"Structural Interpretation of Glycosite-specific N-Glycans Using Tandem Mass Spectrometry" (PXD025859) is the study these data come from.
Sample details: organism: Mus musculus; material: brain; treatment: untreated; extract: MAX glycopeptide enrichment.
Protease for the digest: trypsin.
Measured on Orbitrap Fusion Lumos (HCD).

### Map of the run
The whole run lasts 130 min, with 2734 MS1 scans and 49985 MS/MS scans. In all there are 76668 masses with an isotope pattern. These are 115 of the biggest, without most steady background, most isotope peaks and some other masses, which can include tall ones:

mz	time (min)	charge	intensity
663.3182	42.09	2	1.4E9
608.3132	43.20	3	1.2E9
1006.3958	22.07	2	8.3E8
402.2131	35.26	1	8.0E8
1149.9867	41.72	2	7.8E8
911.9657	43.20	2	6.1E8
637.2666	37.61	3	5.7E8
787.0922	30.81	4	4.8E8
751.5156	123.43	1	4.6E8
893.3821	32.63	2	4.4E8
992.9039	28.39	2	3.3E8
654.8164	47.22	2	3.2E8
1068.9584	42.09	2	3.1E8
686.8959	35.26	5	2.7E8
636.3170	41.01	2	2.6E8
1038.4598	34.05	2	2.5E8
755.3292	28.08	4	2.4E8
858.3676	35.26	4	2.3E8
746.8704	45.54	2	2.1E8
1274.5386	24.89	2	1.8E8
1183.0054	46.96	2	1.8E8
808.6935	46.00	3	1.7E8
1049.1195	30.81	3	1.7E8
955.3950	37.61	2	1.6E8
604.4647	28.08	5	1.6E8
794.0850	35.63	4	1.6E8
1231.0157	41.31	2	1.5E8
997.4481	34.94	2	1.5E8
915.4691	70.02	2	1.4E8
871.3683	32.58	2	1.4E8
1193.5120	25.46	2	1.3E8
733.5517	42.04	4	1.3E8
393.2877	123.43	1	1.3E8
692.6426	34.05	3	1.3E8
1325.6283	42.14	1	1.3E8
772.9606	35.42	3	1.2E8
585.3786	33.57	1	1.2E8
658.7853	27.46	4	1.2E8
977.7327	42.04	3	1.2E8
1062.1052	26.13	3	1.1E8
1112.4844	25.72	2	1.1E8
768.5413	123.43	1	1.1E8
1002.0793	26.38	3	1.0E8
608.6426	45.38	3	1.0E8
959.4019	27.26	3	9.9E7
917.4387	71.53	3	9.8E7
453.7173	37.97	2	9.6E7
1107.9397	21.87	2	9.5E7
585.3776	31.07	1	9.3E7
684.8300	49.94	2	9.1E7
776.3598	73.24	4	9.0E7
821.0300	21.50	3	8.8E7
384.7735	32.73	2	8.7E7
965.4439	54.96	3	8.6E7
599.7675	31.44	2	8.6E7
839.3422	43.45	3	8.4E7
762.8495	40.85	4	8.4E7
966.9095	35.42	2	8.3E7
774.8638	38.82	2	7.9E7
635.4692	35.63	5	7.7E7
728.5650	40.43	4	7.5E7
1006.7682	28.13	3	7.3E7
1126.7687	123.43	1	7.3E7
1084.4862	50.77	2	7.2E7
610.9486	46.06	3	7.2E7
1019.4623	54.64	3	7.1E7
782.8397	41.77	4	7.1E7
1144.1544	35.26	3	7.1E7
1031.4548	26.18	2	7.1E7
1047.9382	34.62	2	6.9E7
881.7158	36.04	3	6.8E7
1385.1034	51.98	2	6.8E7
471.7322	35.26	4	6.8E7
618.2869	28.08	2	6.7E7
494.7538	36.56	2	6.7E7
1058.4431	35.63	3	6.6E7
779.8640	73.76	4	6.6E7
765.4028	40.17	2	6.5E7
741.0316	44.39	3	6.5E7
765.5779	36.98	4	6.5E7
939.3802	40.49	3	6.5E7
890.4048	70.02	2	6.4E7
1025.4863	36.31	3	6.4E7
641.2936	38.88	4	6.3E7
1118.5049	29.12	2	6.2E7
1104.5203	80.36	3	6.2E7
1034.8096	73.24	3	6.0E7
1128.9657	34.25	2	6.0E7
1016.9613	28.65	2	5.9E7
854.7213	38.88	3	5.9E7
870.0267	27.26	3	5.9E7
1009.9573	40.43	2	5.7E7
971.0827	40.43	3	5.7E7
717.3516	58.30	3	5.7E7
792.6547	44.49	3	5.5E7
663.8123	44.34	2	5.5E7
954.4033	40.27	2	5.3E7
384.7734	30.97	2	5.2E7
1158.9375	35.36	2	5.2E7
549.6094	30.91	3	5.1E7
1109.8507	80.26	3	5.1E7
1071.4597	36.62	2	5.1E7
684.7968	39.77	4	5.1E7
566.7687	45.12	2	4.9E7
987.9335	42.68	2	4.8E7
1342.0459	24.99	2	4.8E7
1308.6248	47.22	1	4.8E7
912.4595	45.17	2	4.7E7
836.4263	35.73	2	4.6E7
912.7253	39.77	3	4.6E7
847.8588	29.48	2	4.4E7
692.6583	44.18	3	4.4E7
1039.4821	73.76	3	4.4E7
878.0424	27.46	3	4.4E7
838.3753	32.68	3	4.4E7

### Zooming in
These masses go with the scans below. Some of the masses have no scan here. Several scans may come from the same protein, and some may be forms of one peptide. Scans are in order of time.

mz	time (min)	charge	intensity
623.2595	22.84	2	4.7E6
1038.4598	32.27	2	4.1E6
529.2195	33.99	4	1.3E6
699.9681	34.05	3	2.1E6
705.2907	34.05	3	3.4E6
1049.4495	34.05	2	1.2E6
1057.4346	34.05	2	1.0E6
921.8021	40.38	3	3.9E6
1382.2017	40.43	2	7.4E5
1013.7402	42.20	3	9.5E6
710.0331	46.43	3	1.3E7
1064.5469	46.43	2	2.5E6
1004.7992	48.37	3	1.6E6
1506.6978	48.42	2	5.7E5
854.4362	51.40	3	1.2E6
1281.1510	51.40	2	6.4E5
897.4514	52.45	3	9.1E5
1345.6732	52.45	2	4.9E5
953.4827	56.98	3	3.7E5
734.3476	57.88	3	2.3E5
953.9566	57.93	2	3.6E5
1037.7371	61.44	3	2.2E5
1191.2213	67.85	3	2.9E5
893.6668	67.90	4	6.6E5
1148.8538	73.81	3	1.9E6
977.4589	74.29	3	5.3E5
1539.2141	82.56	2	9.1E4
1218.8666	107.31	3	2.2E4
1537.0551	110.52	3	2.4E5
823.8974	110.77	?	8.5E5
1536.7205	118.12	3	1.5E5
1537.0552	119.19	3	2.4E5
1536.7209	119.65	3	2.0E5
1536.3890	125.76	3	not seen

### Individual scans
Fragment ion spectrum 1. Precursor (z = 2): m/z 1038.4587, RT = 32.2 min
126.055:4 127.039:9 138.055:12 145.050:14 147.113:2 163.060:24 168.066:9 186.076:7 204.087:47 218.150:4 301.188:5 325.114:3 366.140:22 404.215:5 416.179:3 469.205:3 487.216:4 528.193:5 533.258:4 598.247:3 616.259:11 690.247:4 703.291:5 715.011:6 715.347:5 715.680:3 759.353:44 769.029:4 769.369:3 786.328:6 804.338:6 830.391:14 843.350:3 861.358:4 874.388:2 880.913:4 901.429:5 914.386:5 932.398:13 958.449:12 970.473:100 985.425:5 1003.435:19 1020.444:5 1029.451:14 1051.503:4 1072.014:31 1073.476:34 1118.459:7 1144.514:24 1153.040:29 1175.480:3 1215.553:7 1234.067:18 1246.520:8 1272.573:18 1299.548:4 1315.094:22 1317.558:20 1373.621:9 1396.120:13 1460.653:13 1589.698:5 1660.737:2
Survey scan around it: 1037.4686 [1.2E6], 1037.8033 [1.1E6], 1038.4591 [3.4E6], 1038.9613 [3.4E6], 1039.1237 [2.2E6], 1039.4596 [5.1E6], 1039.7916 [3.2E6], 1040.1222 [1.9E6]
Peptide call: AGEASAESTGAADGAAPEEGEAK
Posterior probability: 99%
Other candidates: none close
From: Brain acid soluble protein 1 (Basp1, Q91XV3)
Peak assignments: 147.113 (y1); 218.150 (y2); 404.215 (y4); 533.258 (y5); 759.353 (y7); 830.391 (y8); 901.429 (y9); 958.449 (y10); 1073.476 (y11); 1144.514 (y12); 1215.553 (y13); 1272.573 (y14); 1373.621 (y15); 1460.653 (y16); 1589.698 (y17); 1660.737 (y18); 874.388 (y19^2); 416.179 (b5); 487.216 (b6); 616.259 (b7); 703.291 (b8); 804.338 (b9); 861.358 (b10); 932.398 (b11); 1003.435 (b12); 1118.459 (b13); 1175.480 (b14); 1246.520 (b15); 1317.558 (b16); 469.205 (b6-H2O); 598.247 (b7-H2O); 786.328 (b9-H2O); 843.350 (b10-H2O); 914.386 (b11-H2O); 985.425 (b12-H2O); 1299.548 (b16-H2O); 1029.451 (precursor-H2O^2)

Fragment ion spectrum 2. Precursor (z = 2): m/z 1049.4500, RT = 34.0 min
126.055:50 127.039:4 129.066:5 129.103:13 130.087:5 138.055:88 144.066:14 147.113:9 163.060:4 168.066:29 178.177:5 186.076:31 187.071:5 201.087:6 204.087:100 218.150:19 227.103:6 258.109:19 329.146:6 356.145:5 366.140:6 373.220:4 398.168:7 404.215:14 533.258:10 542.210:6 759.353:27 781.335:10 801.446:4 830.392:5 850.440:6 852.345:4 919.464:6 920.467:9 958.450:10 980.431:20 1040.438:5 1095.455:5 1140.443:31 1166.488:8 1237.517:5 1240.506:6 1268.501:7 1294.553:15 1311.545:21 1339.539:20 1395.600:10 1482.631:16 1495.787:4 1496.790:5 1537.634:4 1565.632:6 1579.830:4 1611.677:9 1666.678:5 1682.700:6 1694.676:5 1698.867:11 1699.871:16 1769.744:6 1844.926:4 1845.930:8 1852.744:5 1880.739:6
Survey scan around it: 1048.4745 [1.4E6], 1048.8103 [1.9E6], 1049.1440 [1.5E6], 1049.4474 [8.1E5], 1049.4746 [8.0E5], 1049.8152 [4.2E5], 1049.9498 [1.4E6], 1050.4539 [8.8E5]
Relative to scan 1, this peptide measures about 21.98 Da heavier. The peaks in common include that scan's y1, y2, y4, y5, y7, y8 and y10. Moved by the same mass: that scan's b13 to 1140.443, b15 to 1268.501, b16 to 1339.539, y11 to 1095.455, y12 to 1166.488.
Peptide call: AGEASAESTGAADGAAPEEGEAK + a sodium ion in place of a proton (+21.982 Da) (site open)
Posterior probability: 90%
Other candidates: none close
From: Brain acid soluble protein 1 (Basp1, Q91XV3)
Peak assignments: 147.113 (y1); 218.150 (y2); 404.215 (y4); 533.258 (y5); 759.353 (y7); 830.392 (y8); 958.450 (y10); 1095.455 (y11); 1166.488 (y12); 1294.553 (y14); 1395.600 (y15); 1482.631 (y16); 1611.677 (y17); 1682.700 (y18); 1769.744 (y19); 129.066 (b2); 258.109 (b3); 329.146 (b4); 1140.443 (b13); 1268.501 (b15); 1339.539 (b16); 1565.632 (b18); 1694.676 (b19); 1880.739 (b21); 129.103 (y1-H2O); 130.087 (y1-NH3); 398.168 (b5-H2O); 1240.506 (a15); 1311.545 (a16); 1537.634 (a18); 1666.678 (a19); 1852.744 (a21); 1040.438 (precursor-H2O^2); 356.145 (int(PEE)); 542.210 (int(PEEGE))

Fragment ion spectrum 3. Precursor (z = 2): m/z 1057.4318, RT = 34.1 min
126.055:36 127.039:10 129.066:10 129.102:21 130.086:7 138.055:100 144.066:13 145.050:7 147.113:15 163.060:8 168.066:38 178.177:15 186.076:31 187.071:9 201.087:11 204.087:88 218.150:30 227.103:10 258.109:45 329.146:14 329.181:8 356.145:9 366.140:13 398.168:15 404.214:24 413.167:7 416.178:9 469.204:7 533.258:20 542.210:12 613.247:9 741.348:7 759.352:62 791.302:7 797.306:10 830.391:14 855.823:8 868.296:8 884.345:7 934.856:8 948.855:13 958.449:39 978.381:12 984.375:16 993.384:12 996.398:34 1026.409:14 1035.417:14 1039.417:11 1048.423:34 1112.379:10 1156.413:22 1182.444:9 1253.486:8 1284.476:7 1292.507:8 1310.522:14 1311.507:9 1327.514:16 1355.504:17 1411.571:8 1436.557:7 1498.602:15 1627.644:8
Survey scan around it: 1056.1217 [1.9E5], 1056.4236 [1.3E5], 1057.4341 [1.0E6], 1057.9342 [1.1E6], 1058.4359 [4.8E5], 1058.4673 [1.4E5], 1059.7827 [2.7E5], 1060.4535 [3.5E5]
Relative to scan 1, the neutral mass is about 37.95 Da heavier. Recurring here: scan 1's b5, y1, y2, y4, y5, y7, y8 and y10. Shifted by that mass: scan 1's b13 to 1156.413, b15 to 1284.476, b16 to 1355.504, y13 to 1253.486, y14 to 1310.522.
Peptide call: AGEASAESTGAADGAAPEEGEAK, carrying a calcium ion in place of two protons (+37.947 Da) at an undetermined site
Posterior probability: 90%
Other candidates: none close
From: Brain acid soluble protein 1 (Basp1, Q91XV3)
Peak assignments: 147.113 (y1); 218.150 (y2); 404.214 (y4); 533.258 (y5); 759.352 (y7); 830.391 (y8); 958.449 (y10); 1253.486 (y13); 1310.522 (y14); 1411.571 (y15); 1498.602 (y16); 1627.644 (y17); 129.066 (b2); 258.109 (b3); 329.146 (b4); 416.178 (b5); 1156.413 (b13); 1284.476 (b15); 1355.504 (b16); 129.102 (y1-H2O); 130.086 (y1-NH3); 329.181 (y3-H2O); 741.348 (y7-H2O); 1292.507 (y14-H2O); 398.168 (b5-H2O); 469.204 (b6-H2O); 1327.514 (a16); 1048.423 (precursor-H2O^2); 187.071 (int(GE)); 201.087 (int(EA)); 227.103 (int(PE)); 356.145 (int(PEE)); 413.167 (int(PEEG)); 542.210 (int(PEEGE)); 613.247 (int(PEEGEA))

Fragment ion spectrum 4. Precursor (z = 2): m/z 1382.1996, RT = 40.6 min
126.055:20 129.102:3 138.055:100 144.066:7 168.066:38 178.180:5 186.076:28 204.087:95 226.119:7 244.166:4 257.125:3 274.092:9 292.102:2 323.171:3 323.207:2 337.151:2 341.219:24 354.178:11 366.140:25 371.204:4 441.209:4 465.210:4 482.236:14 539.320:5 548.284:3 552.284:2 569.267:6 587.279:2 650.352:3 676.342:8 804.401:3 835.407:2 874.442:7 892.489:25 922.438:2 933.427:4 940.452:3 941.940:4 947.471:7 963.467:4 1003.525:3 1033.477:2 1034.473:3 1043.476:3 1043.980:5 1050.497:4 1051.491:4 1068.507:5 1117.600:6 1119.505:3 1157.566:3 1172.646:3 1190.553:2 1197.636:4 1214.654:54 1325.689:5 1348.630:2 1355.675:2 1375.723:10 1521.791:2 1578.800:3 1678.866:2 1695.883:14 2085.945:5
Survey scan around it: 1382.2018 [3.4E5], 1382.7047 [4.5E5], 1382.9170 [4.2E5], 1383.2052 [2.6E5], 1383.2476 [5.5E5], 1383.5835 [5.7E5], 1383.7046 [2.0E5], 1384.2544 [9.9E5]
Peptide call: GSGVAQSPQQQPQQQPPQPQQPTPPK
Posterior probability: 90%
Other candidates: none close
From: Phosphofurin acidic cluster sorting protein 1 (Pacs1, Q8K212)
Peak assignments: 244.166 (y2); 341.219 (y3); 539.320 (y5); 892.489 (y8); 1117.600 (y10); 1214.654 (y11); 1695.883 (y15); 587.279 (b7); 940.452 (b10); 1068.507 (b11); 129.102 (y1-H2O); 323.207 (y3-H2O); 650.352 (y6-NH3); 1003.525 (y9-NH3); 1197.636 (y11-NH3); 1325.689 (y12-NH3); 1678.866 (y15-NH3); 354.178 (b5-H2O); 482.236 (b6-H2O); 569.267 (b7-H2O); 922.438 (b10-H2O); 1050.497 (b11-H2O); 323.171 (int(QPP)); 441.209 (int(QSPQ)); 548.284 (int(PPQPQ)); 676.342 (int(PQQQPP)); 1051.491 (b11-H2O+i)

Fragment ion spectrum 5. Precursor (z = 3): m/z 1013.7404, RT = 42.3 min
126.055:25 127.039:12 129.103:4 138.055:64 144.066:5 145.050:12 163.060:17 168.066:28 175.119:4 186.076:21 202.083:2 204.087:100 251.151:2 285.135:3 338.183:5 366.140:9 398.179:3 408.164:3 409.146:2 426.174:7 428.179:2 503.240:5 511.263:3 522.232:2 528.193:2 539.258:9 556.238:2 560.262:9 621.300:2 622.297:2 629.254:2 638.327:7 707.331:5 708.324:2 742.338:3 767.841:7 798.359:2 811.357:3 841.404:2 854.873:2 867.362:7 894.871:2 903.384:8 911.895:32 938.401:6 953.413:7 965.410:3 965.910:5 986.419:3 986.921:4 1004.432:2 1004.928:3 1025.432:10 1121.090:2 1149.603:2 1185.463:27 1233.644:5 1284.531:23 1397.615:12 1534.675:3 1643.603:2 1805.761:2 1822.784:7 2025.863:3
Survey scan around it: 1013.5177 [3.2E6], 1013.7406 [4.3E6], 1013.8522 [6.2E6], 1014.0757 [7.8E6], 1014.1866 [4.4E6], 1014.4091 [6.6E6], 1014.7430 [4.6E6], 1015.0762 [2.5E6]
Peptide call: N(+1216.42)SSHLVC(+57.02)SAC(+57.02)FGPC(+57.02)AR
Posterior probability: 90%
Other candidates: none close
From: Protein disulfide isomerase Creld1 (Creld1, Q91XD7)
Peak assignments: 175.119 (y1); 503.240 (y4); 560.262 (y5); 707.331 (y6); 867.362 (y7); 938.401 (y8); 1025.432 (y9); 1185.463 (y10); 1284.531 (y11); 1397.615 (y12); 1534.675 (y13); 767.841 (y13^2); 811.357 (y14^2); 854.873 (y15^2); 202.083 (b2); 426.174 (b4); 539.258 (b5); 638.327 (b6); 798.359 (b7); 408.164 (b4-H2O); 409.146 (b4-NH3); 522.232 (b5-NH3); 621.300 (b6-NH3); 398.179 (a4); 511.263 (a5); 138.055 (HexNAc fragment); 144.066 (HexNAc fragment); 168.066 (HexNAc-2H2O); 186.076 (HexNAc-H2O); 204.087 (HexNAc); 366.140 (HexHexNAc); 528.193 (Hex2HexNAc); 911.895 (Y0^2); 1822.784 (Y0); 2025.863 (Y1); 251.151 (int(HL)); 338.183 (int(SHL))

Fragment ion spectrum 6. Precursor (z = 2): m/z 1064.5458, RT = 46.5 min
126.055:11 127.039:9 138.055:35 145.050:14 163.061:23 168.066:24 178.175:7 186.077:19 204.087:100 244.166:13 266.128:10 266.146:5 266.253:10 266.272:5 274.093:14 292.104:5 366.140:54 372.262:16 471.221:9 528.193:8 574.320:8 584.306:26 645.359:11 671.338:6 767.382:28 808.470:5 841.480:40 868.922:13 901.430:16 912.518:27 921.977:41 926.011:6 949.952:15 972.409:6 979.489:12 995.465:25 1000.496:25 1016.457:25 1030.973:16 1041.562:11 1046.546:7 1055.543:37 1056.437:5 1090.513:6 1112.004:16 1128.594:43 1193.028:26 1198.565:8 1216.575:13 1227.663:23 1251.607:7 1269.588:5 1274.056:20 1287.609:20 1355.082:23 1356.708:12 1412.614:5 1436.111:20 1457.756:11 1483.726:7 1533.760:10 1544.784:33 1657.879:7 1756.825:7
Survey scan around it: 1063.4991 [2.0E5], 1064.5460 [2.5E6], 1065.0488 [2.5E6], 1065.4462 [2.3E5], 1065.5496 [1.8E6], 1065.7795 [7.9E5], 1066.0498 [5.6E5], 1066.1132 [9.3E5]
Peptide call: VADGQISTEVSEAPVASDKPK
Posterior probability: 99%
Other candidates: none close
From: Sodium- and chloride-dependent GABA transporter 1 (Slc6a1, P31648)
Peak assignments: 244.166 (y2); 372.262 (y3); 574.320 (y5); 645.359 (y6); 841.480 (y8); 912.518 (y9); 1041.562 (y10); 1128.594 (y11); 1227.663 (y12); 1356.708 (y13); 1457.756 (y14); 1544.784 (y15); 1657.879 (y16); 921.977 (y18^2); 979.489 (y19^2); 471.221 (b5); 584.306 (b6); 671.338 (b7); 901.430 (b9); 1000.496 (b10); 1216.575 (b12); 1287.609 (b13); 1483.726 (b15); 1756.825 (b18); 1198.565 (b12-H2O); 1055.543 (precursor-H2O^2)

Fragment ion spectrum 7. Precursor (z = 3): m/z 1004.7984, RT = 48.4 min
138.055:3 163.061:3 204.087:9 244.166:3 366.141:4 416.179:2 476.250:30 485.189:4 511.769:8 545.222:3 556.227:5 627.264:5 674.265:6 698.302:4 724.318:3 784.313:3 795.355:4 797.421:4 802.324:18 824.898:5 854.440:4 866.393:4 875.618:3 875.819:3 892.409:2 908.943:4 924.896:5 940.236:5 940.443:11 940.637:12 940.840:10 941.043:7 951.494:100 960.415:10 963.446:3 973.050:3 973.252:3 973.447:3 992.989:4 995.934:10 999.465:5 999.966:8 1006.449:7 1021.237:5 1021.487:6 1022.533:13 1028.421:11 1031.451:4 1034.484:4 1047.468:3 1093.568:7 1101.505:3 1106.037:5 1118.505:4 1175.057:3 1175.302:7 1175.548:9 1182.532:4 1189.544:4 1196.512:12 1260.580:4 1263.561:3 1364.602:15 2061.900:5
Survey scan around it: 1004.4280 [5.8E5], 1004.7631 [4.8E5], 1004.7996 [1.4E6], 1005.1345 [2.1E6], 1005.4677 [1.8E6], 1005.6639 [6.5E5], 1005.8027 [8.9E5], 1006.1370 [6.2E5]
Peptide call: SEGAAEEQPEPAPAPEQ(+0.98)EAAAPGPAAGGEAPK
Posterior probability: 85%
Other candidates: none close
From: Brain acid soluble protein 1 (Basp1, Q91XV3)
Peak assignments: 244.166 (y2); 797.421 (y9); 854.440 (y10); 951.494 (y11); 476.250 (y11^2); 1022.533 (y12); 511.769 (y12^2); 1093.568 (y13); 824.898 (y18^2); 908.943 (y20^2); 992.989 (y22^2); 1106.037 (y24^2); 416.179 (b5); 545.222 (b6); 674.265 (b7); 802.324 (b8); 1028.421 (b10); 1196.512 (b12); 1364.602 (b14); 2061.900 (b21); 784.313 (b8-H2O); 485.189 (int(PEQ(+0.98)E)); 556.227 (int(PEQ(+0.98)EA)); 627.264 (int(PEQ(+0.98)EAA))

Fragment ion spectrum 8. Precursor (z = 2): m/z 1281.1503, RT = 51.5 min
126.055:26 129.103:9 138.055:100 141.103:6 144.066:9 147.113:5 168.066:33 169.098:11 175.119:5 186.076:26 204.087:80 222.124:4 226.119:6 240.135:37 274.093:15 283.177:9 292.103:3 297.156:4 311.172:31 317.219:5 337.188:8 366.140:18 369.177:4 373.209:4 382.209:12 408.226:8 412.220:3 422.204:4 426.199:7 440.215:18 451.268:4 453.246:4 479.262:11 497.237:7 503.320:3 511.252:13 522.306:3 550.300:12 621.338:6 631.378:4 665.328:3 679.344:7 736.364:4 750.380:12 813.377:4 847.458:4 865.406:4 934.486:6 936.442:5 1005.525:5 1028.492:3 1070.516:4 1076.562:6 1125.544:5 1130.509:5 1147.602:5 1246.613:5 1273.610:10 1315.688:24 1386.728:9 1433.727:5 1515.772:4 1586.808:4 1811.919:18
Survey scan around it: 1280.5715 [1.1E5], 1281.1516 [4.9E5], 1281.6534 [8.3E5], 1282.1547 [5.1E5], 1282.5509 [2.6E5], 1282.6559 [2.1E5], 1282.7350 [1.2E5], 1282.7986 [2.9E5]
Peptide call: APAAPAAAEPQAEAPAAAASSEQSVAVK
Posterior probability: 99%
Other candidates: none close
From: Brain acid soluble protein 1 (Basp1, Q91XV3)
Peak assignments: 147.113 (y1); 317.219 (y3); 503.320 (y5); 631.378 (y6); 847.458 (y8); 934.486 (y9); 1005.525 (y10); 1076.562 (y11); 1147.602 (y12); 1315.688 (y14); 1386.728 (y15); 1515.772 (y16); 1586.808 (y17); 1811.919 (y19); 169.098 (b2); 240.135 (b3); 311.172 (b4); 408.226 (b5); 479.262 (b6); 550.300 (b7); 621.338 (b8); 750.380 (b9); 1246.613 (b14); 129.103 (y1-H2O); 222.124 (b3-H2O); 141.103 (a2); 283.177 (a4); 451.268 (a6); 522.306 (a7); 297.156 (int(PQA)); 337.188 (int(PAAP)); 369.177 (int(AAEP)); 382.209 (int(PAAAA)); 426.199 (int(AEPQ)); 440.215 (int(PAAAE)); 497.237 (int(PQAEA))

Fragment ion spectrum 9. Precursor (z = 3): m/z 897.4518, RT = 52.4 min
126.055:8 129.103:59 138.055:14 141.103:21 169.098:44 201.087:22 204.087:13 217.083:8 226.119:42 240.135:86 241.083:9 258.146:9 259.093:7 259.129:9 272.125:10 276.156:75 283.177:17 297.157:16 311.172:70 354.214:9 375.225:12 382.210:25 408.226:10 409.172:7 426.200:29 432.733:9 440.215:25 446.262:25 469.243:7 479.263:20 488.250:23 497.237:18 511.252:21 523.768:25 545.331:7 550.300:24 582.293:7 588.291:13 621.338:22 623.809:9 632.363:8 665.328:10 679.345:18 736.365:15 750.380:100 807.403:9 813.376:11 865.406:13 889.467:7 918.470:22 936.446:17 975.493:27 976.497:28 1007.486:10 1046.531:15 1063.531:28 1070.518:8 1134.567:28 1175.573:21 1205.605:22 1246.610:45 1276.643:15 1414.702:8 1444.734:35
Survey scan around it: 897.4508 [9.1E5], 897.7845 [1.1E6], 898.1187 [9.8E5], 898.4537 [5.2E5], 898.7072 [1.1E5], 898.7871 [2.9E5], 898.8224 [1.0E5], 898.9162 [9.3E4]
Relative to scan 8, this peptide measures about 129.05 Da heavier. The peaks in common include that scan's b3, b4, b5, b6, b7, b8, b9 and b14. Shifted by that mass: scan 8's y1 to 276.156 (y2 here), y3 to 446.262 (y4 here), y5 to 632.363 (y6 here), y8 to 976.497 (y9 here), y9 to 1063.531 (y10 here).
Peptide call: APAAPAAAEPQAEAPAAAASSEQSVAVKE
Posterior probability: 95%
Other candidates: none close
From: Brain acid soluble protein 1 (Basp1, Q91XV3)
Peak assignments: 276.156 (y2); 375.225 (y3); 446.262 (y4); 545.331 (y5); 632.363 (y6); 889.467 (y8); 976.497 (y9); 1063.531 (y10); 1134.567 (y11); 1205.605 (y12); 1276.643 (y13); 1444.734 (y15); 169.098 (b2); 240.135 (b3); 311.172 (b4); 408.226 (b5); 479.263 (b6); 550.300 (b7); 621.338 (b8); 750.380 (b9); 975.493 (b11); 1046.531 (b12); 1175.573 (b13); 1246.610 (b14); 1414.702 (b16); 258.146 (y2-H2O); 259.129 (y2-NH3); 141.103 (a2); 283.177 (a4); 201.087 (int(AE)); 217.083 (int(SE)); 226.119 (int(PQ)); 272.125 (int(AAE)); 297.157 (int(PQA)); 382.210 (int(PAAAA)); 426.200 (int(AEPQ)); 440.215 (int(PAAAE)); 469.243 (int(PAAAAS)); 497.237 (int(PQAEA))

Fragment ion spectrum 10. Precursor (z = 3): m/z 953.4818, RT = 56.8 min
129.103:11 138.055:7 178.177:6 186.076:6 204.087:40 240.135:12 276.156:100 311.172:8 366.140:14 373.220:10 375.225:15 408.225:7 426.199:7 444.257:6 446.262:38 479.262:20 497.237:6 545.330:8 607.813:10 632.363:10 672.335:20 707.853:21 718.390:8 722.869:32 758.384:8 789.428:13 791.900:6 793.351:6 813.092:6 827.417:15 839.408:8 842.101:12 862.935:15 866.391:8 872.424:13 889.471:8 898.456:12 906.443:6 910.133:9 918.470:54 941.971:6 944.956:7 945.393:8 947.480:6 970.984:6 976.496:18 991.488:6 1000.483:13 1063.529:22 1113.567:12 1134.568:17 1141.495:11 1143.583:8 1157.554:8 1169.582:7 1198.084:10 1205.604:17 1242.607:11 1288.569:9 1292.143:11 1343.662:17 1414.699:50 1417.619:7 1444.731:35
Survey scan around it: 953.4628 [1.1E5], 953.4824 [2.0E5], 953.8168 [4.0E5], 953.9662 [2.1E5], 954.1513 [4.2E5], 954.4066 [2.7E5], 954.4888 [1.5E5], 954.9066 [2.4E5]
Against scan 9, this peptide measures about 168.09 Da heavier. Shared peaks include that scan's y5, y6, y8, y9, y10, y11, y12 and y15. Shifted by that mass: scan 9's b4 to 479.262 (b6 here), b7 to 718.390 (b9 here), b8 to 789.428 (b10 here), b9 to 918.470 (b11 here), b11 to 1143.583 (b13 here).
Peptide call: APAPAAPAAAEPQAEAPAAAASSEQSVAVKE
Posterior probability: 95%
Other candidates: none close
From: Brain acid soluble protein 1 (Basp1, Q91XV3)
Peak assignments: 276.156 (y2); 375.225 (y3); 446.262 (y4); 545.330 (y5); 632.363 (y6); 889.471 (y8); 976.496 (y9); 1063.529 (y10); 1134.568 (y11); 1205.604 (y12); 1444.731 (y15); 722.869 (y15^2); 758.384 (y16^2); 970.984 (y20^2); 240.135 (b3); 408.225 (b5); 479.262 (b6); 718.390 (b9); 789.428 (b10); 918.470 (b11); 1143.583 (b13); 1343.662 (b15); 1414.699 (b16); 947.480 (precursor-H2O^3); 311.172 (int(APAA)); 426.199 (int(AEPQ)); 497.237 (int(PQAEA))
Probably mixed in: EVYMGNVIQGGEGQAPTR (2+), giving 373.220 (y3); 444.257 (y4); 793.351 (b7); 872.424 (y9); 906.443 (b8); 1000.483 (y10); 1113.567 (y11)

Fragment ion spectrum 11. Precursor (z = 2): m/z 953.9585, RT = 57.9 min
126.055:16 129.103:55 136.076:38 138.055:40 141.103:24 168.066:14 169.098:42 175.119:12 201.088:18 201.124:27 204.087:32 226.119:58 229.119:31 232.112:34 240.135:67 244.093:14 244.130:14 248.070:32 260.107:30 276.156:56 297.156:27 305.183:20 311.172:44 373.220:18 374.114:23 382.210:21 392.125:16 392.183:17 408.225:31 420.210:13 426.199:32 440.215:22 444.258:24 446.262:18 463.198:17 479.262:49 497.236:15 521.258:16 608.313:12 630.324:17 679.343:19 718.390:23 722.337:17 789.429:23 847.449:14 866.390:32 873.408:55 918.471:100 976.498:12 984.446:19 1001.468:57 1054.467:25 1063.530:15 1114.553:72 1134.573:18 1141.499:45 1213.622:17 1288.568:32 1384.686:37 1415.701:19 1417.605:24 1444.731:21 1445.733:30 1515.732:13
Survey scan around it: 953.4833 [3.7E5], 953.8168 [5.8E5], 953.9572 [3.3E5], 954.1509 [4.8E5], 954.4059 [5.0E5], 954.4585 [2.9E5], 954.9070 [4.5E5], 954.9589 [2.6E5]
Peptide call: EVYMGNVIQGGEGQ(+0.98)APTR
Posterior probability: 98%
Other candidates: none close
From: Acetyl-CoA acetyltransferase, mitochondrial (Acat1, Q8QZT1)
Peak assignments: 175.119 (y1); 373.220 (y3); 444.258 (y4); 630.324 (y6); 873.408 (y9); 1001.468 (y10); 1114.553 (y11); 1213.622 (y12); 1384.686 (y14); 1515.732 (y15); 229.119 (b2); 392.183 (b3); 984.446 (y10-NH3); 201.124 (a2); 244.093 (int(GGE)); 136.076 (imm(Y))

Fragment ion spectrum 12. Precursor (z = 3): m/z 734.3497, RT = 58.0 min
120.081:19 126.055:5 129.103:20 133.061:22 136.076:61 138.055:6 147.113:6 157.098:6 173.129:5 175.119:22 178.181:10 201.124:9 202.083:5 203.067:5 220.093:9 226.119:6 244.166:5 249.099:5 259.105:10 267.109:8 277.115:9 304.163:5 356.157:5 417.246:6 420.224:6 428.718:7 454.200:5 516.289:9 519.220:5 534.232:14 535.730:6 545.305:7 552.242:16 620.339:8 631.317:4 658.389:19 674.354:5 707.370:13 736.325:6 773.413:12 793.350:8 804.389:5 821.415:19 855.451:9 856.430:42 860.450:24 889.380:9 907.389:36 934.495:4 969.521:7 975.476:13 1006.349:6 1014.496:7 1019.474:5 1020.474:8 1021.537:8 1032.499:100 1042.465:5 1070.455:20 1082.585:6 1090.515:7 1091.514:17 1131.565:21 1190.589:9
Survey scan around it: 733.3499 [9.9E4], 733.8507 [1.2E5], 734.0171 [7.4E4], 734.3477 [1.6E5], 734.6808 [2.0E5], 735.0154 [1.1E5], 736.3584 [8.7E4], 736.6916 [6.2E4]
Peptide call: EHGIDPSGNYVGDSDLQLER
Posterior probability: 99%
Other candidates: none close
From: Tubulin beta-3 chain (Tubb3, Q9ERD7) (or a close relative)
Peak assignments: 175.119 (y1); 304.163 (y2); 417.246 (y3); 545.305 (y4); 658.389 (y5); 773.413 (y6); 860.450 (y7); 975.476 (y8); 1032.499 (y9); 1131.565 (y10); 267.109 (b2); 552.242 (b5); 736.325 (b7); 793.350 (b8); 907.389 (b9); 454.200 (b9^2); 1070.455 (b10); 535.730 (b10^2); 249.099 (b2-H2O); 534.232 (b5-H2O); 889.380 (b9-H2O); 1042.465 (a10); 129.103 (int(VG-CO)); 157.098 (int(VG)); 203.067 (int(DS)); 259.105 (int(SGN)); 356.157 (int(PSGN)); 519.220 (int(PSGNY)); 136.076 (imm(Y))

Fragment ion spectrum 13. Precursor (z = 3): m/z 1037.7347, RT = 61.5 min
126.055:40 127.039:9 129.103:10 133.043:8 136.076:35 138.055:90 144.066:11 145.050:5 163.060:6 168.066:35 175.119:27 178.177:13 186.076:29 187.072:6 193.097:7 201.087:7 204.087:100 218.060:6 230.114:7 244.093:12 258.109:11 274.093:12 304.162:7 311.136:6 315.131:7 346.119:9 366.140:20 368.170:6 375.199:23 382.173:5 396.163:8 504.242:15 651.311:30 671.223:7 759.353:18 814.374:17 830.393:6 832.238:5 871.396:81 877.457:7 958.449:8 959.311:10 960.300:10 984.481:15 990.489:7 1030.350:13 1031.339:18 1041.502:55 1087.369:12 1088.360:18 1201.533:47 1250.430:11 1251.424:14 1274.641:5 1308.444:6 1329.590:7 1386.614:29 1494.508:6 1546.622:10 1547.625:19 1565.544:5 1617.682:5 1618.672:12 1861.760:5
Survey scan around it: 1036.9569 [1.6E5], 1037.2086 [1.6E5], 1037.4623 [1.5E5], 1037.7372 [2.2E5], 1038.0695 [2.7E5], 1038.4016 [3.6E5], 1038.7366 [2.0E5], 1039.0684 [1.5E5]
Peptide call: GGSGHC(+57.02)DC(+57.02)Q(+0.98)AGYGGEAC(+57.02)GQC(+57.02)GLGYFEAER
Posterior probability: 75%
Other candidates: none close
From: Protein disulfide isomerase Creld1 (Creld1, Q91XD7), if the peptide is right
Peak assignments: 175.119 (y1); 304.162 (y2); 375.199 (y3); 504.242 (y4); 651.311 (y5); 814.374 (y6); 871.396 (y7); 984.481 (y8); 1041.502 (y9); 1201.533 (y10); 1329.590 (y11); 1386.614 (y12); 1617.682 (y14); 396.163 (b5); 671.223 (b7); 960.300 (b9); 1031.339 (b10); 1088.360 (b11); 1251.424 (b12); 1308.444 (b13); 1494.508 (b15); 1565.544 (b16); 368.170 (a5); 187.072 (int(GE)); 201.087 (int(Q(+0.98)A)); 218.060 (int(C(+57.02)G)); 244.093 (int(GGE)); 258.109 (int(Q(+0.98)AG)); 315.131 (int(GGEA)); 346.119 (int(C(+57.02)GQ)); 133.043 (imm(C(cam))); 136.076 (imm(Y))

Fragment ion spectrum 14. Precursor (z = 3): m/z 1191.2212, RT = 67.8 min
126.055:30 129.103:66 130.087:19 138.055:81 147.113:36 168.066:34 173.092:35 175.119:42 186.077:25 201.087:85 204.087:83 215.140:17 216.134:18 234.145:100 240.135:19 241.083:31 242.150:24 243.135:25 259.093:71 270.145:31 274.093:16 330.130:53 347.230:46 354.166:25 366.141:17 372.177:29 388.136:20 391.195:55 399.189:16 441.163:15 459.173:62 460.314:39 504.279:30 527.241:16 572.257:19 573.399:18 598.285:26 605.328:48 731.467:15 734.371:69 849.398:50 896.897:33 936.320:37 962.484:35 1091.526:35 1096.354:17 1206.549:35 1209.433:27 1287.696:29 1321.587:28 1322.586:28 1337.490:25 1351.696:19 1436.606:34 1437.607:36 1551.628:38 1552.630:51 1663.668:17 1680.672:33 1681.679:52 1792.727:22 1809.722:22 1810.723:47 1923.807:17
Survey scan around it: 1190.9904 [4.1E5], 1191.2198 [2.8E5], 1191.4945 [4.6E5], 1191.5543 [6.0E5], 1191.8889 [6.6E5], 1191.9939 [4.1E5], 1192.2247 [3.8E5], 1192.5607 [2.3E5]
Peptide call: KEC(+57.02)ENC(+57.02)DC(+57.02)LQGFQLTHSLGGGTGSGM(+15.99)GTLLISK
Posterior probability: 90%
Other candidates: none close
From: Tubulin beta-3 chain (Tubb3, Q9ERD7) (or a close relative)
Peak assignments: 147.113 (y1); 234.145 (y2); 347.230 (y3); 460.314 (y4); 573.399 (y5); 731.467 (y7); 1351.696 (y15); 936.320 (b7); 1096.354 (b8); 1209.433 (b9); 1337.490 (b10); 129.103 (y1-H2O); 130.087 (y1-NH3); 216.134 (y2-H2O); 1287.696 (y15-CH4SO); 240.135 (b2-H2O)
Probably mixed in: AEEELEEDDDDELDETLSER (2+), giving 175.119 (y1); 201.087 (b2); 330.130 (b3); 391.195 (y3); 459.173 (b4); 504.279 (y4); 572.257 (b5); 605.328 (y5); 734.371 (y6); 849.398 (y7); 962.484 (y8); 1091.526 (y9); 1206.549 (y10); 1321.587 (y11); 1436.606 (y12); 1551.628 (y13); 1680.672 (y14); 1809.722 (y15)

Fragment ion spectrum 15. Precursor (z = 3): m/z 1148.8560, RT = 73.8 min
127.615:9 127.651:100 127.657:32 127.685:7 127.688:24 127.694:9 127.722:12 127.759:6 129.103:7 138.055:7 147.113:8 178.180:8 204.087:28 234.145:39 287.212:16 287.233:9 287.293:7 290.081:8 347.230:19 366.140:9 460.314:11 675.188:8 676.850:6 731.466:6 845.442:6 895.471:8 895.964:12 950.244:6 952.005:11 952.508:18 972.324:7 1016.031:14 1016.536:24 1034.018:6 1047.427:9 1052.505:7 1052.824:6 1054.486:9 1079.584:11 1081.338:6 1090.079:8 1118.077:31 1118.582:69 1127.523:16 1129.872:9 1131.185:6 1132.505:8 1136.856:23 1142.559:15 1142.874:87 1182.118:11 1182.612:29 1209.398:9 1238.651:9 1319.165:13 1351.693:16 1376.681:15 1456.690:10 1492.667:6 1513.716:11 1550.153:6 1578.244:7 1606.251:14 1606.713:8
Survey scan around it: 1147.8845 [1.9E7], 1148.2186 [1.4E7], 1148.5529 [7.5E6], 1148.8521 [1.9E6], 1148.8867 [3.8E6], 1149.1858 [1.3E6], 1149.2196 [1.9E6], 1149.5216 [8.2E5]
Against scan 14, the neutral mass is about 127.10 Da lighter. Shared peaks include scan 14's y1, y2, y3, y4, y7 and y15.
Peptide call: EC(+57.02)ENC(+57.02)DC(+57.02)LQGFQ(+0.98)LTHSLGGGTGSGM(+15.99)GTLLISK
Posterior probability: 55%
Other candidates: EC(+57.02)ENC(+57.02)DC(+57.02)LQ(+0.98)GFQLTHSLGGGTGSGM(+15.99)GTLLISK (confidence 25%); EC(+57.02)ENC(+57.02)DC(+57.02)LQGFQLTHSLGGGTGSGM(+15.99)GTLLISK as its M+1 isotope (confidence 10%)
From: Tubulin beta-3 chain (Tubb3, Q9ERD7) (or a close relative)
Peak assignments, taking the likeliest candidate: 147.113 (y1); 234.145 (y2); 347.230 (y3); 460.314 (y4); 731.466 (y7); 1079.584 (y11); 1351.693 (y15); 895.471 (y19^2); 952.005 (y20^2); 1016.536 (y21^2); 1118.582 (y23^2); 1182.612 (y24^2); 1319.165 (y26^2); 1376.681 (y27^2); 1456.690 (y28^2); 1513.716 (y29^2); 1578.244 (y30^2); 290.081 (b2); 1081.338 (b8); 1209.398 (b9); 1047.427 (b17^2); 129.103 (y1-H2O); 675.188 (b5-H2O); 950.244 (b7-H2O); 1127.523 (precursor-CH4SO^3); 952.508 (y20^2+i)

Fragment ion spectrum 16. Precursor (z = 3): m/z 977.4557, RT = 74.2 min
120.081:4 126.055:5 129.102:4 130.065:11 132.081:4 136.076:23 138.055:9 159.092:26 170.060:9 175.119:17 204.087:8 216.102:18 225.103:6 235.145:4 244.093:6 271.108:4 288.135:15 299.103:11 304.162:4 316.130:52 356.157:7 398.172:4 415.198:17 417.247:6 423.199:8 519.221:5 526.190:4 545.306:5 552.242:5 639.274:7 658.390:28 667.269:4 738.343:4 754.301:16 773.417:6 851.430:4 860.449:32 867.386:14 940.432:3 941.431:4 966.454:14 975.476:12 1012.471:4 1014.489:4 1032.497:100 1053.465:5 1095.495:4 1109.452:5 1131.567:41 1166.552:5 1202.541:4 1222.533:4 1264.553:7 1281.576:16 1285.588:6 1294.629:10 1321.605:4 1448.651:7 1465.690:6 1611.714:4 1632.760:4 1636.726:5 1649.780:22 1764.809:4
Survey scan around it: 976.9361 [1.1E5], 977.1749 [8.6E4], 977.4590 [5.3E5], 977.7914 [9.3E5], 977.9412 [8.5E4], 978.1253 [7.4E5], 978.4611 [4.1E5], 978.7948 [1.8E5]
Relative to scan 12, this peptide measures about 729.32 Da heavier. Recurring here: scan 12's y3, y4, y5, y6, y7, y8, y9 and y10. Moved by the same mass: scan 12's b5 to 1281.576 (b11 here), b9 to 1636.726 (b15 here).
Peptide call: WEVISDEHGIDPSGNYVGDSDLQLER
Posterior probability: 99%
Other candidates: none close
From: Tubulin beta-3 chain (Tubb3, Q9ERD7) (or a close relative)
Peak assignments: 175.119 (y1); 304.162 (y2); 417.247 (y3); 545.306 (y4); 658.390 (y5); 773.417 (y6); 860.449 (y7); 975.476 (y8); 1032.497 (y9); 1131.567 (y10); 1294.629 (y11); 1465.690 (y13); 1649.780 (y15); 1764.809 (y16); 316.130 (b2); 415.198 (b3); 1053.465 (b9); 1166.552 (b10); 1281.576 (b11); 1636.726 (b15); 1014.489 (y9-H2O); 1632.760 (y15-NH3); 288.135 (a2); 356.157 (int(PSGN)); 423.199 (int(HGID)); 519.221 (int(PSGNY)); 136.076 (imm(Y)); 159.092 (imm(W))

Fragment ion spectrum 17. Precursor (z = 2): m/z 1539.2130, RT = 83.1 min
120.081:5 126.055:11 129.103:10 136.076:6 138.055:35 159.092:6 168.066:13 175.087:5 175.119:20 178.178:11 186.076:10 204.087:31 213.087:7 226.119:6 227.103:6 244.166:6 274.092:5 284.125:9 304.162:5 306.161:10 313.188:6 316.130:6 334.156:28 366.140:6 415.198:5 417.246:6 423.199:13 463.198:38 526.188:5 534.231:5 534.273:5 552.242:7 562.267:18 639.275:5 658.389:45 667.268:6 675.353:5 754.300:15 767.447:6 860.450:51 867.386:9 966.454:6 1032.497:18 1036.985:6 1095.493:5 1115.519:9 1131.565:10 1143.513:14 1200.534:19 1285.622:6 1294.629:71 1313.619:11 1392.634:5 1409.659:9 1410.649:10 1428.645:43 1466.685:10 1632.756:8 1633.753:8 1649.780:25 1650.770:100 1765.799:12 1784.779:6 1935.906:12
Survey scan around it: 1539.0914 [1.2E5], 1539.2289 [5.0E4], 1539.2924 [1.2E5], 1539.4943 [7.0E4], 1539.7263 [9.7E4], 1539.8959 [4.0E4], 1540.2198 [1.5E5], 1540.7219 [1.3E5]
Against scan 16, this peptide measures about 147.07 Da heavier. Shared peaks include scan 16's y2, y3, y5, y7, y9, y10, y11 and y15. Shifted by that mass: scan 16's b2 to 463.198 (b3 here), b3 to 562.267 (b4 here), b9 to 1200.534 (b10 here), b10 to 1313.619 (b11 here), b11 to 1428.645 (b12 here).
Peptide call: FWEVISDEHGIDPSGNYVGDSDLQLER
Posterior probability: 99%
Other candidates: none close
From: Tubulin beta-3 chain (Tubb3, Q9ERD7) (or a close relative)
Peak assignments: 175.119 (y1); 304.162 (y2); 417.246 (y3); 658.389 (y5); 860.450 (y7); 1032.497 (y9); 1131.565 (y10); 1294.629 (y11); 1649.780 (y15); 334.156 (b2); 463.198 (b3); 562.267 (b4); 675.353 (b5); 1143.513 (b9); 1200.534 (b10); 1313.619 (b11); 1428.645 (b12); 1632.756 (y15-NH3); 1765.799 (b16-H2O); 306.161 (a2); 534.273 (a4); 1115.519 (a9); 1285.622 (a11); 213.087 (int(DP)); 316.130 (int(WE)); 415.198 (int(WEV)); 423.199 (int(HGID)); 120.081 (imm(F)); 136.076 (imm(Y)); 159.092 (imm(W)); 1633.753 (y15-NH3+i)

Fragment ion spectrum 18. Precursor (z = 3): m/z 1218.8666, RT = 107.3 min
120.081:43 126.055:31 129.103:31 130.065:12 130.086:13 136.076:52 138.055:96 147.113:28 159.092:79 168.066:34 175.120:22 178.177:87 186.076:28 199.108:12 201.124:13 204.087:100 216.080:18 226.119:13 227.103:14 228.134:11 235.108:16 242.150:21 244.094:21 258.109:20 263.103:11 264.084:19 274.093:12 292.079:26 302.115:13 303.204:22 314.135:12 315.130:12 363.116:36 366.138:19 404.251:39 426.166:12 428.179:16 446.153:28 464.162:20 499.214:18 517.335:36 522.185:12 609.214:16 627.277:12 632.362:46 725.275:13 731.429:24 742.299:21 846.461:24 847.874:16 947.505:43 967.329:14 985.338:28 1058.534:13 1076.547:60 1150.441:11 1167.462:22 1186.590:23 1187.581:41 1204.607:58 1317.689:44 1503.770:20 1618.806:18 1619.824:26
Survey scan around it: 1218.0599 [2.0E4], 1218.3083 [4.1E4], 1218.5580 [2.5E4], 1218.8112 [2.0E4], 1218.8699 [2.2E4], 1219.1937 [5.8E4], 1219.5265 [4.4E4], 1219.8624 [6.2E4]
Peptide call: C(+57.02)MATYGEGDPTDNAQDFYDWLQETDVDLTGVK
Posterior probability: 99%
Other candidates: none close
From: NADPH--cytochrome P450 reductase (Por, P37040)
Peak assignments: 147.113 (y1); 303.204 (y3); 404.251 (y4); 517.335 (y5); 632.362 (y6); 731.429 (y7); 846.461 (y8); 947.505 (y9); 1076.547 (y10); 1204.607 (y11); 1317.689 (y12); 1503.770 (y13); 1618.806 (y14); 292.079 (b2); 363.116 (b3); 464.162 (b4); 985.338 (b9); 129.103 (y1-H2O); 130.086 (y1-NH3); 1058.534 (y10-H2O); 1186.590 (y11-H2O); 1187.581 (y11-NH3); 446.153 (b4-H2O); 609.214 (b5-H2O); 967.329 (b9-H2O); 264.084 (a2); 199.108 (int(PT)); 235.108 (int(DF-CO)); 242.150 (int(LQ)); 244.094 (int(QD)); 258.109 (int(QE)); 263.103 (int(DF)); 302.115 (int(DW)); 314.135 (int(DPT)); 315.130 (int(AQD)); 426.166 (int(DFY)); 428.179 (int(PTDN)); 499.214 (int(PTDNA)); 627.277 (int(PTDNAQ)); 120.081 (imm(F)); 136.076 (imm(Y)); 159.092 (imm(W))

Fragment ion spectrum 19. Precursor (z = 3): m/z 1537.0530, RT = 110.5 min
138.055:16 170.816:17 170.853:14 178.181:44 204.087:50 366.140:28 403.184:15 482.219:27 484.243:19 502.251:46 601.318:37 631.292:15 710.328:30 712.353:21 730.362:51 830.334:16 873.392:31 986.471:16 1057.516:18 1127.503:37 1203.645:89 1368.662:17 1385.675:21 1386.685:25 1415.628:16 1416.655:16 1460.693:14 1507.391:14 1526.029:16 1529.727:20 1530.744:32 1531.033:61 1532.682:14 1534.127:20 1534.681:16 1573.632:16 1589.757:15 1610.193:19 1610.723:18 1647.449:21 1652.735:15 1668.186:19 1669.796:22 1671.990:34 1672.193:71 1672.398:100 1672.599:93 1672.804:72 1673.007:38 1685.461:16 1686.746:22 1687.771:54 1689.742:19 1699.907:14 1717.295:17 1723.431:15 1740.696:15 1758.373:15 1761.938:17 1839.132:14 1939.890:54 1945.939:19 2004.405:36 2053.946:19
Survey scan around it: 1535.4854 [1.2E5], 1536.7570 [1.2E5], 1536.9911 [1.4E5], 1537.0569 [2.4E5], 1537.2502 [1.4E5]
Peptide call: VSDTVVEPYNATLSIHQLVENTDETYC(+57.02)IDN(+0.98)EALYDIC(+57.02)FR as its M+1 isotope
Posterior probability: 45%
Other candidates: VSDTVVEPYN(+0.98)ATLSIHQLVENTDETYC(+57.02)IDNEALYDIC(+57.02)FR as its M+1 isotope (confidence 45%)
From: Tubulin beta-3 chain (Tubb3, Q9ERD7) (or a close relative)
Peak assignments, taking the likeliest candidate: 482.219 (y3); 710.328 (y5); 873.392 (y6); 986.471 (y7); 1057.516 (y8); 1689.742 (y13); 1610.193 (y26^2); 1717.295 (y28^2); 1939.890 (y32^2); 2004.405 (y33^2); 2053.946 (y34^2); 403.184 (b4); 502.251 (b5); 601.318 (b6); 730.362 (b7); 484.243 (b5-H2O); 712.353 (b7-H2O); 1531.033 (precursor-NH3^3)

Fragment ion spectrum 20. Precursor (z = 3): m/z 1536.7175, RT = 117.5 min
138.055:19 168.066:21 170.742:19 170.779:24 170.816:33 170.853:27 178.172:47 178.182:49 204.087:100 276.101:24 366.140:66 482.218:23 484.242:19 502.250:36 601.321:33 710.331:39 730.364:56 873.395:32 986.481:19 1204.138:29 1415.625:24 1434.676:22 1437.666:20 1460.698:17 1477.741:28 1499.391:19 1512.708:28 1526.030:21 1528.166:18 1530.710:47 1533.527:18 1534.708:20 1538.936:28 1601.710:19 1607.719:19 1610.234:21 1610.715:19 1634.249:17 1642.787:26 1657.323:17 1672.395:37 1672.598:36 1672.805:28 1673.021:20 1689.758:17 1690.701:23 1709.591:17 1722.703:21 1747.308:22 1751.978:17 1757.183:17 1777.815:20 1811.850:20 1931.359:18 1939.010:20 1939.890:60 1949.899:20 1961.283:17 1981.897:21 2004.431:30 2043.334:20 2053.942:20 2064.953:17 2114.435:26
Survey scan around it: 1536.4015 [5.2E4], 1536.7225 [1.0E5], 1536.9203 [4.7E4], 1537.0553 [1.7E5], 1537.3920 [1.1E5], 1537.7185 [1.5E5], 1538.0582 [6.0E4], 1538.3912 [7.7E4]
Peptide call: VSDTVVEPYNATLSIHQLVEN(+0.98)TDETYC(+57.02)IDNEALYDIC(+57.02)FR
Posterior probability: 40%
Other candidates: VSDTVVEPYNATLSIHQ(+0.98)LVENTDETYC(+57.02)IDNEALYDIC(+57.02)FR (confidence 25%); VSDTVVEPYN(+0.98)ATLSIHQLVENTDETYC(+57.02)IDNEALYDIC(+57.02)FR (confidence 10%)
Same sequence; the site is what is uncertain.
From: Tubulin beta-3 chain (Tubb3, Q9ERD7) (or a close relative), if the peptide is right
Peak assignments, taking the likeliest candidate: 482.218 (y3); 710.331 (y5); 873.395 (y6); 986.481 (y7); 1415.625 (y11); 1610.234 (y26^2); 1939.890 (y32^2); 2004.431 (y33^2); 2053.942 (y34^2); 502.250 (b5); 601.321 (b6); 730.364 (b7); 1460.698 (b26^2); 1811.850 (b32^2); 1949.899 (b34^2); 1601.710 (y26-NH3^2); 1931.359 (y32-NH3^2); 484.242 (b5-H2O); 1530.710 (precursor-H2O^3)

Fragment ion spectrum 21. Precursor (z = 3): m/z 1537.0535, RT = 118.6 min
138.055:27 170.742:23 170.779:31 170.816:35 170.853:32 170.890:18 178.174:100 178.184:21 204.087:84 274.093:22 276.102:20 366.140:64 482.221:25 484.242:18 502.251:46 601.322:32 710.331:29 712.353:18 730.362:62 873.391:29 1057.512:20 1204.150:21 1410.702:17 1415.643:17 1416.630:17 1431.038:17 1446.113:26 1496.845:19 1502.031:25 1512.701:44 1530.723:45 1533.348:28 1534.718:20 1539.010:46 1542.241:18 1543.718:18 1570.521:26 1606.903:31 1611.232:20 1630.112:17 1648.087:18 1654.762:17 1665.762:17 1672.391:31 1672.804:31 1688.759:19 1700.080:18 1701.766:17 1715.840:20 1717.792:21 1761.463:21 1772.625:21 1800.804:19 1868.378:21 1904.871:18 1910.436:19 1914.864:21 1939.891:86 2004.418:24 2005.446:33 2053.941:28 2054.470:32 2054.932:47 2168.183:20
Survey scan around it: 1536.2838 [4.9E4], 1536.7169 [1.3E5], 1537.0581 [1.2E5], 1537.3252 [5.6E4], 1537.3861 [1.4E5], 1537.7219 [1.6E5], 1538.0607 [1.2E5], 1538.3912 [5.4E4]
Peptide call: VSDTVVEPYNATLSIHQ(+0.98)LVENTDETYC(+57.02)IDNEALYDIC(+57.02)FR as its M+1 isotope
Posterior probability: 75%
Other candidates: VSDTVVEPYNATLSIHQLVENTDETYC(+57.02)IDN(+0.98)EALYDIC(+57.02)FR as its M+1 isotope (confidence 15%)
From: Tubulin beta-3 chain (Tubb3, Q9ERD7) (or a close relative)
Peak assignments, taking the likeliest candidate: 482.221 (y3); 710.331 (y5); 873.391 (y6); 1057.512 (y8); 1415.643 (y11); 1688.759 (y13); 1939.891 (y32^2); 2004.418 (y33^2); 2053.941 (y34^2); 502.251 (b5); 601.322 (b6); 730.362 (b7); 1654.762 (b29^2); 1868.378 (b33^2); 1800.804 (y30-H2O^2); 484.242 (b5-H2O); 712.353 (b7-H2O); 2054.932 (b36-H2O^2); 1530.723 (precursor-H2O^3)

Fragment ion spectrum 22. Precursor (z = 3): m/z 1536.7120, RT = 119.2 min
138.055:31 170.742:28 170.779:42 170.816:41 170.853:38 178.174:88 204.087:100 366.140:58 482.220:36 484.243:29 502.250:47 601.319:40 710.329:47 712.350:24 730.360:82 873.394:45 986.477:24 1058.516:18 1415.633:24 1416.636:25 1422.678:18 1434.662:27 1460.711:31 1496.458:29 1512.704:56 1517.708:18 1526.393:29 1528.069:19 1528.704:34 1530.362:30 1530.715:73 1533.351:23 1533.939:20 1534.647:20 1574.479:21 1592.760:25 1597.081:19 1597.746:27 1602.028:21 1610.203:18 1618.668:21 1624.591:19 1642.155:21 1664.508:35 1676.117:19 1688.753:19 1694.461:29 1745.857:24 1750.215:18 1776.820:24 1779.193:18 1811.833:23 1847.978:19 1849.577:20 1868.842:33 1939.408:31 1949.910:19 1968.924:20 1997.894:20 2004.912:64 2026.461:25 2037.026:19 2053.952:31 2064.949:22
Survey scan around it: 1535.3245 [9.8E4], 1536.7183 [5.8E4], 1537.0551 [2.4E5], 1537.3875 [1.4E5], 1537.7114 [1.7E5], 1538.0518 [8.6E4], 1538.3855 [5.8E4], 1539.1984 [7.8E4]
Peptide call: VSDTVVEPYNATLSIHQLVEN(+0.98)TDETYC(+57.02)IDNEALYDIC(+57.02)FR
Posterior probability: 45%
Other candidates: VSDTVVEPYNATLSIHQ(+0.98)LVENTDETYC(+57.02)IDNEALYDIC(+57.02)FR (confidence 25%); VSDTVVEPYN(+0.98)ATLSIHQLVENTDETYC(+57.02)IDNEALYDIC(+57.02)FR (confidence 10%)
Same sequence; the site is what is uncertain.
From: Tubulin beta-3 chain (Tubb3, Q9ERD7) (or a close relative), if the peptide is right
Peak assignments, taking the likeliest candidate: 482.220 (y3); 710.329 (y5); 873.394 (y6); 986.477 (y7); 1415.633 (y11); 1528.704 (y12); 1688.753 (y13); 1610.203 (y26^2); 2053.952 (y34^2); 502.250 (b5); 601.319 (b6); 730.360 (b7); 1460.711 (b26^2); 1811.833 (b32^2); 1949.910 (b34^2); 484.243 (b5-H2O); 712.350 (b7-H2O); 1530.715 (precursor-H2O^3); 1416.636 (y11+i)

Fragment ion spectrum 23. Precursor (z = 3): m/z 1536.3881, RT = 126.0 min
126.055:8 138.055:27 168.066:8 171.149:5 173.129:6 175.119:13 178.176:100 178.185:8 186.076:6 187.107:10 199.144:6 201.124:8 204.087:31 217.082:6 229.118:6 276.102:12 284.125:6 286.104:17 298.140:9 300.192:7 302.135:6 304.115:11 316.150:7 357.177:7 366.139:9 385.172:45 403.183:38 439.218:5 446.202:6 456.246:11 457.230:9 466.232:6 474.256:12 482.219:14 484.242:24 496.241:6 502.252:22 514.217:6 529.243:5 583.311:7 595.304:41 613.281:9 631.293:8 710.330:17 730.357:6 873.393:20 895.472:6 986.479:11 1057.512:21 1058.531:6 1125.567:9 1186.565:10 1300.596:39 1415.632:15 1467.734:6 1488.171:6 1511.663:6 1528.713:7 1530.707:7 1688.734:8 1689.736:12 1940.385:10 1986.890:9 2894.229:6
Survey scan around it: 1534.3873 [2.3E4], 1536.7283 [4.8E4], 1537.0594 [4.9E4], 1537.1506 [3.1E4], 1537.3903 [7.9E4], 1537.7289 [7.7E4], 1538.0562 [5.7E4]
Peptide call: VSDTVVEPYNATLSIHQLVENTDETYC(+57.02)IDNEALYDIC(+57.02)FR
Posterior probability: 90%
Other candidates: none close
From: Tubulin beta-3 chain (Tubb3, Q9ERD7) (or a close relative)
Peak assignments: 175.119 (y1); 482.219 (y3); 595.304 (y4); 710.330 (y5); 873.393 (y6); 986.479 (y7); 1057.512 (y8); 1186.565 (y9); 1300.596 (y10); 1415.632 (y11); 1528.713 (y12); 1688.734 (y13); 187.107 (b2); 302.135 (b3); 403.183 (b4); 502.252 (b5); 730.357 (b7); 284.125 (b3-H2O); 385.172 (b4-H2O); 484.242 (b5-H2O); 583.311 (b6-H2O); 1940.385 (b34-H2O^2); 474.256 (a5); 1530.707 (precursor-NH3^3); 171.149 (int(VV-CO)); 173.129 (int(TV-CO)); 199.144 (int(VV)); 201.124 (int(TV)); 217.082 (int(DT)); 229.118 (int(VE)); 286.104 (int(SDT-H2O)); 298.140 (int(DTV-H2O)); 300.192 (int(TVV)); 304.115 (int(SDT)); 316.150 (int(DTV)); 446.202 (int(PYNA)); 456.246 (int(LVEN)); 1689.736 (y13+i)

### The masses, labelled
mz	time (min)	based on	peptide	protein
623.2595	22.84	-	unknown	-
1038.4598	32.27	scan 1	AGEASAESTGAADGAAPEEGEAK	Basp1
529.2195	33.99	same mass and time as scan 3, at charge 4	AGEASAESTGAADGAAPEEGEAK and a calcium ion in place of two protons (+37.947 Da), position not fixed by the fragments	Basp1
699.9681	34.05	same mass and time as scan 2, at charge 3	AGEASAESTGAADGAAPEEGEAK plus a sodium ion in place of a proton (+21.982 Da), site not determined	Basp1
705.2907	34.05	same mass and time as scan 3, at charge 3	AGEASAESTGAADGAAPEEGEAK + a calcium ion in place of two protons (+37.947 Da) (site open)	Basp1
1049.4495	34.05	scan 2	AGEASAESTGAADGAAPEEGEAK with a sodium ion in place of a proton (+21.982 Da); the site is not settled	Basp1
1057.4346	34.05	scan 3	AGEASAESTGAADGAAPEEGEAK with a calcium ion in place of two protons (+37.947 Da); the site is not settled	Basp1
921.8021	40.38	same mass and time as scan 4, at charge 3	GSGVAQSPQQQPQQQPPQPQQPTPPK	Pacs1
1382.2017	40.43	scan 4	GSGVAQSPQQQPQQQPPQPQQPTPPK	Pacs1
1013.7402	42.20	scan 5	N(+1216.42)SSHLVC(+57.02)SAC(+57.02)FGPC(+57.02)AR	Creld1
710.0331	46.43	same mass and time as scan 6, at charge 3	VADGQISTEVSEAPVASDKPK	Slc6a1
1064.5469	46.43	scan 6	VADGQISTEVSEAPVASDKPK	Slc6a1
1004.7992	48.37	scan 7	SEGAAEEQPEPAPAPEQ(+0.98)EAAAPGPAAGGEAPK	Basp1
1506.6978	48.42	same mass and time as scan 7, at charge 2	SEGAAEEQPEPAPAPEQ(+0.98)EAAAPGPAAGGEAPK	Basp1
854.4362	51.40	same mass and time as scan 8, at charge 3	APAAPAAAEPQAEAPAAAASSEQSVAVK	Basp1
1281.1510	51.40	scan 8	APAAPAAAEPQAEAPAAAASSEQSVAVK	Basp1
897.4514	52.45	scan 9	APAAPAAAEPQAEAPAAAASSEQSVAVKE	Basp1
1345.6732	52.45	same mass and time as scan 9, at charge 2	APAAPAAAEPQAEAPAAAASSEQSVAVKE	Basp1
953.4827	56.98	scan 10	APAPAAPAAAEPQAEAPAAAASSEQSVAVKE	Basp1
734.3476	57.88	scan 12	EHGIDPSGNYVGDSDLQLER	Tubb3 (or a close relative)
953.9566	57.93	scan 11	EVYMGNVIQGGEGQ(+0.98)APTR	Acat1
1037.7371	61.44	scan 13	GGSGHC(+57.02)DC(+57.02)Q(+0.98)AGYGGEAC(+57.02)GQC(+57.02)GLGYFEAER (uncertain)	Creld1, if the peptide is right
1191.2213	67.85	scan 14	KEC(+57.02)ENC(+57.02)DC(+57.02)LQGFQLTHSLGGGTGSGM(+15.99)GTLLISK	Tubb3 (or a close relative)
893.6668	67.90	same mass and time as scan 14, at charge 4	KEC(+57.02)ENC(+57.02)DC(+57.02)LQGFQLTHSLGGGTGSGM(+15.99)GTLLISK	Tubb3 (or a close relative)
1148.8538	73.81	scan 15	EC(+57.02)ENC(+57.02)DC(+57.02)LQGFQ(+0.98)LTHSLGGGTGSGM(+15.99)GTLLISK (modification uncertain)	Tubb3 (or a close relative)
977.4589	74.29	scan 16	WEVISDEHGIDPSGNYVGDSDLQLER	Tubb3 (or a close relative)
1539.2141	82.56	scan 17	FWEVISDEHGIDPSGNYVGDSDLQLER	Tubb3 (or a close relative)
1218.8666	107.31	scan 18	C(+57.02)MATYGEGDPTDNAQDFYDWLQETDVDLTGVK	Por
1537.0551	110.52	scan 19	VSDTVVEPYNATLSIHQLVENTDETYC(+57.02)IDN(+0.98)EALYDIC(+57.02)FR as its M+1 isotope (uncertain)	Tubb3 (or a close relative)
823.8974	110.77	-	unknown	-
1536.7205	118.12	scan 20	VSDTVVEPYNATLSIHQLVEN(+0.98)TDETYC(+57.02)IDNEALYDIC(+57.02)FR (only a guess)	Tubb3 (or a close relative), if the peptide is right
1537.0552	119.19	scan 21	VSDTVVEPYNATLSIHQ(+0.98)LVENTDETYC(+57.02)IDNEALYDIC(+57.02)FR as its M+1 isotope (uncertain)	Tubb3 (or a close relative)
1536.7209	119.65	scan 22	VSDTVVEPYNATLSIHQLVEN(+0.98)TDETYC(+57.02)IDNEALYDIC(+57.02)FR (only a guess)	Tubb3 (or a close relative), if the peptide is right
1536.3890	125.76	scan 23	VSDTVVEPYNATLSIHQLVENTDETYC(+57.02)IDNEALYDIC(+57.02)FR	Tubb3 (or a close relative)

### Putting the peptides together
- Scans 1, 2, 3, 7, 8, 9 and 10: 5 peptides of Brain acid soluble protein 1 (Basp1, Q91XV3). These scans cover residues 92-146 and 196-226 of its 226 residues.
- Scans 12, 14, 15, 16, 17, 19, 21 and 23: 6 peptides of Tubulin beta-3 chain (Tubb3, Q9ERD7). These scans cover residues 20-46, 122-154 and 175-213 of its 450 residues. Each could also come from a close relative. Scans 20 and 22 may belong here too.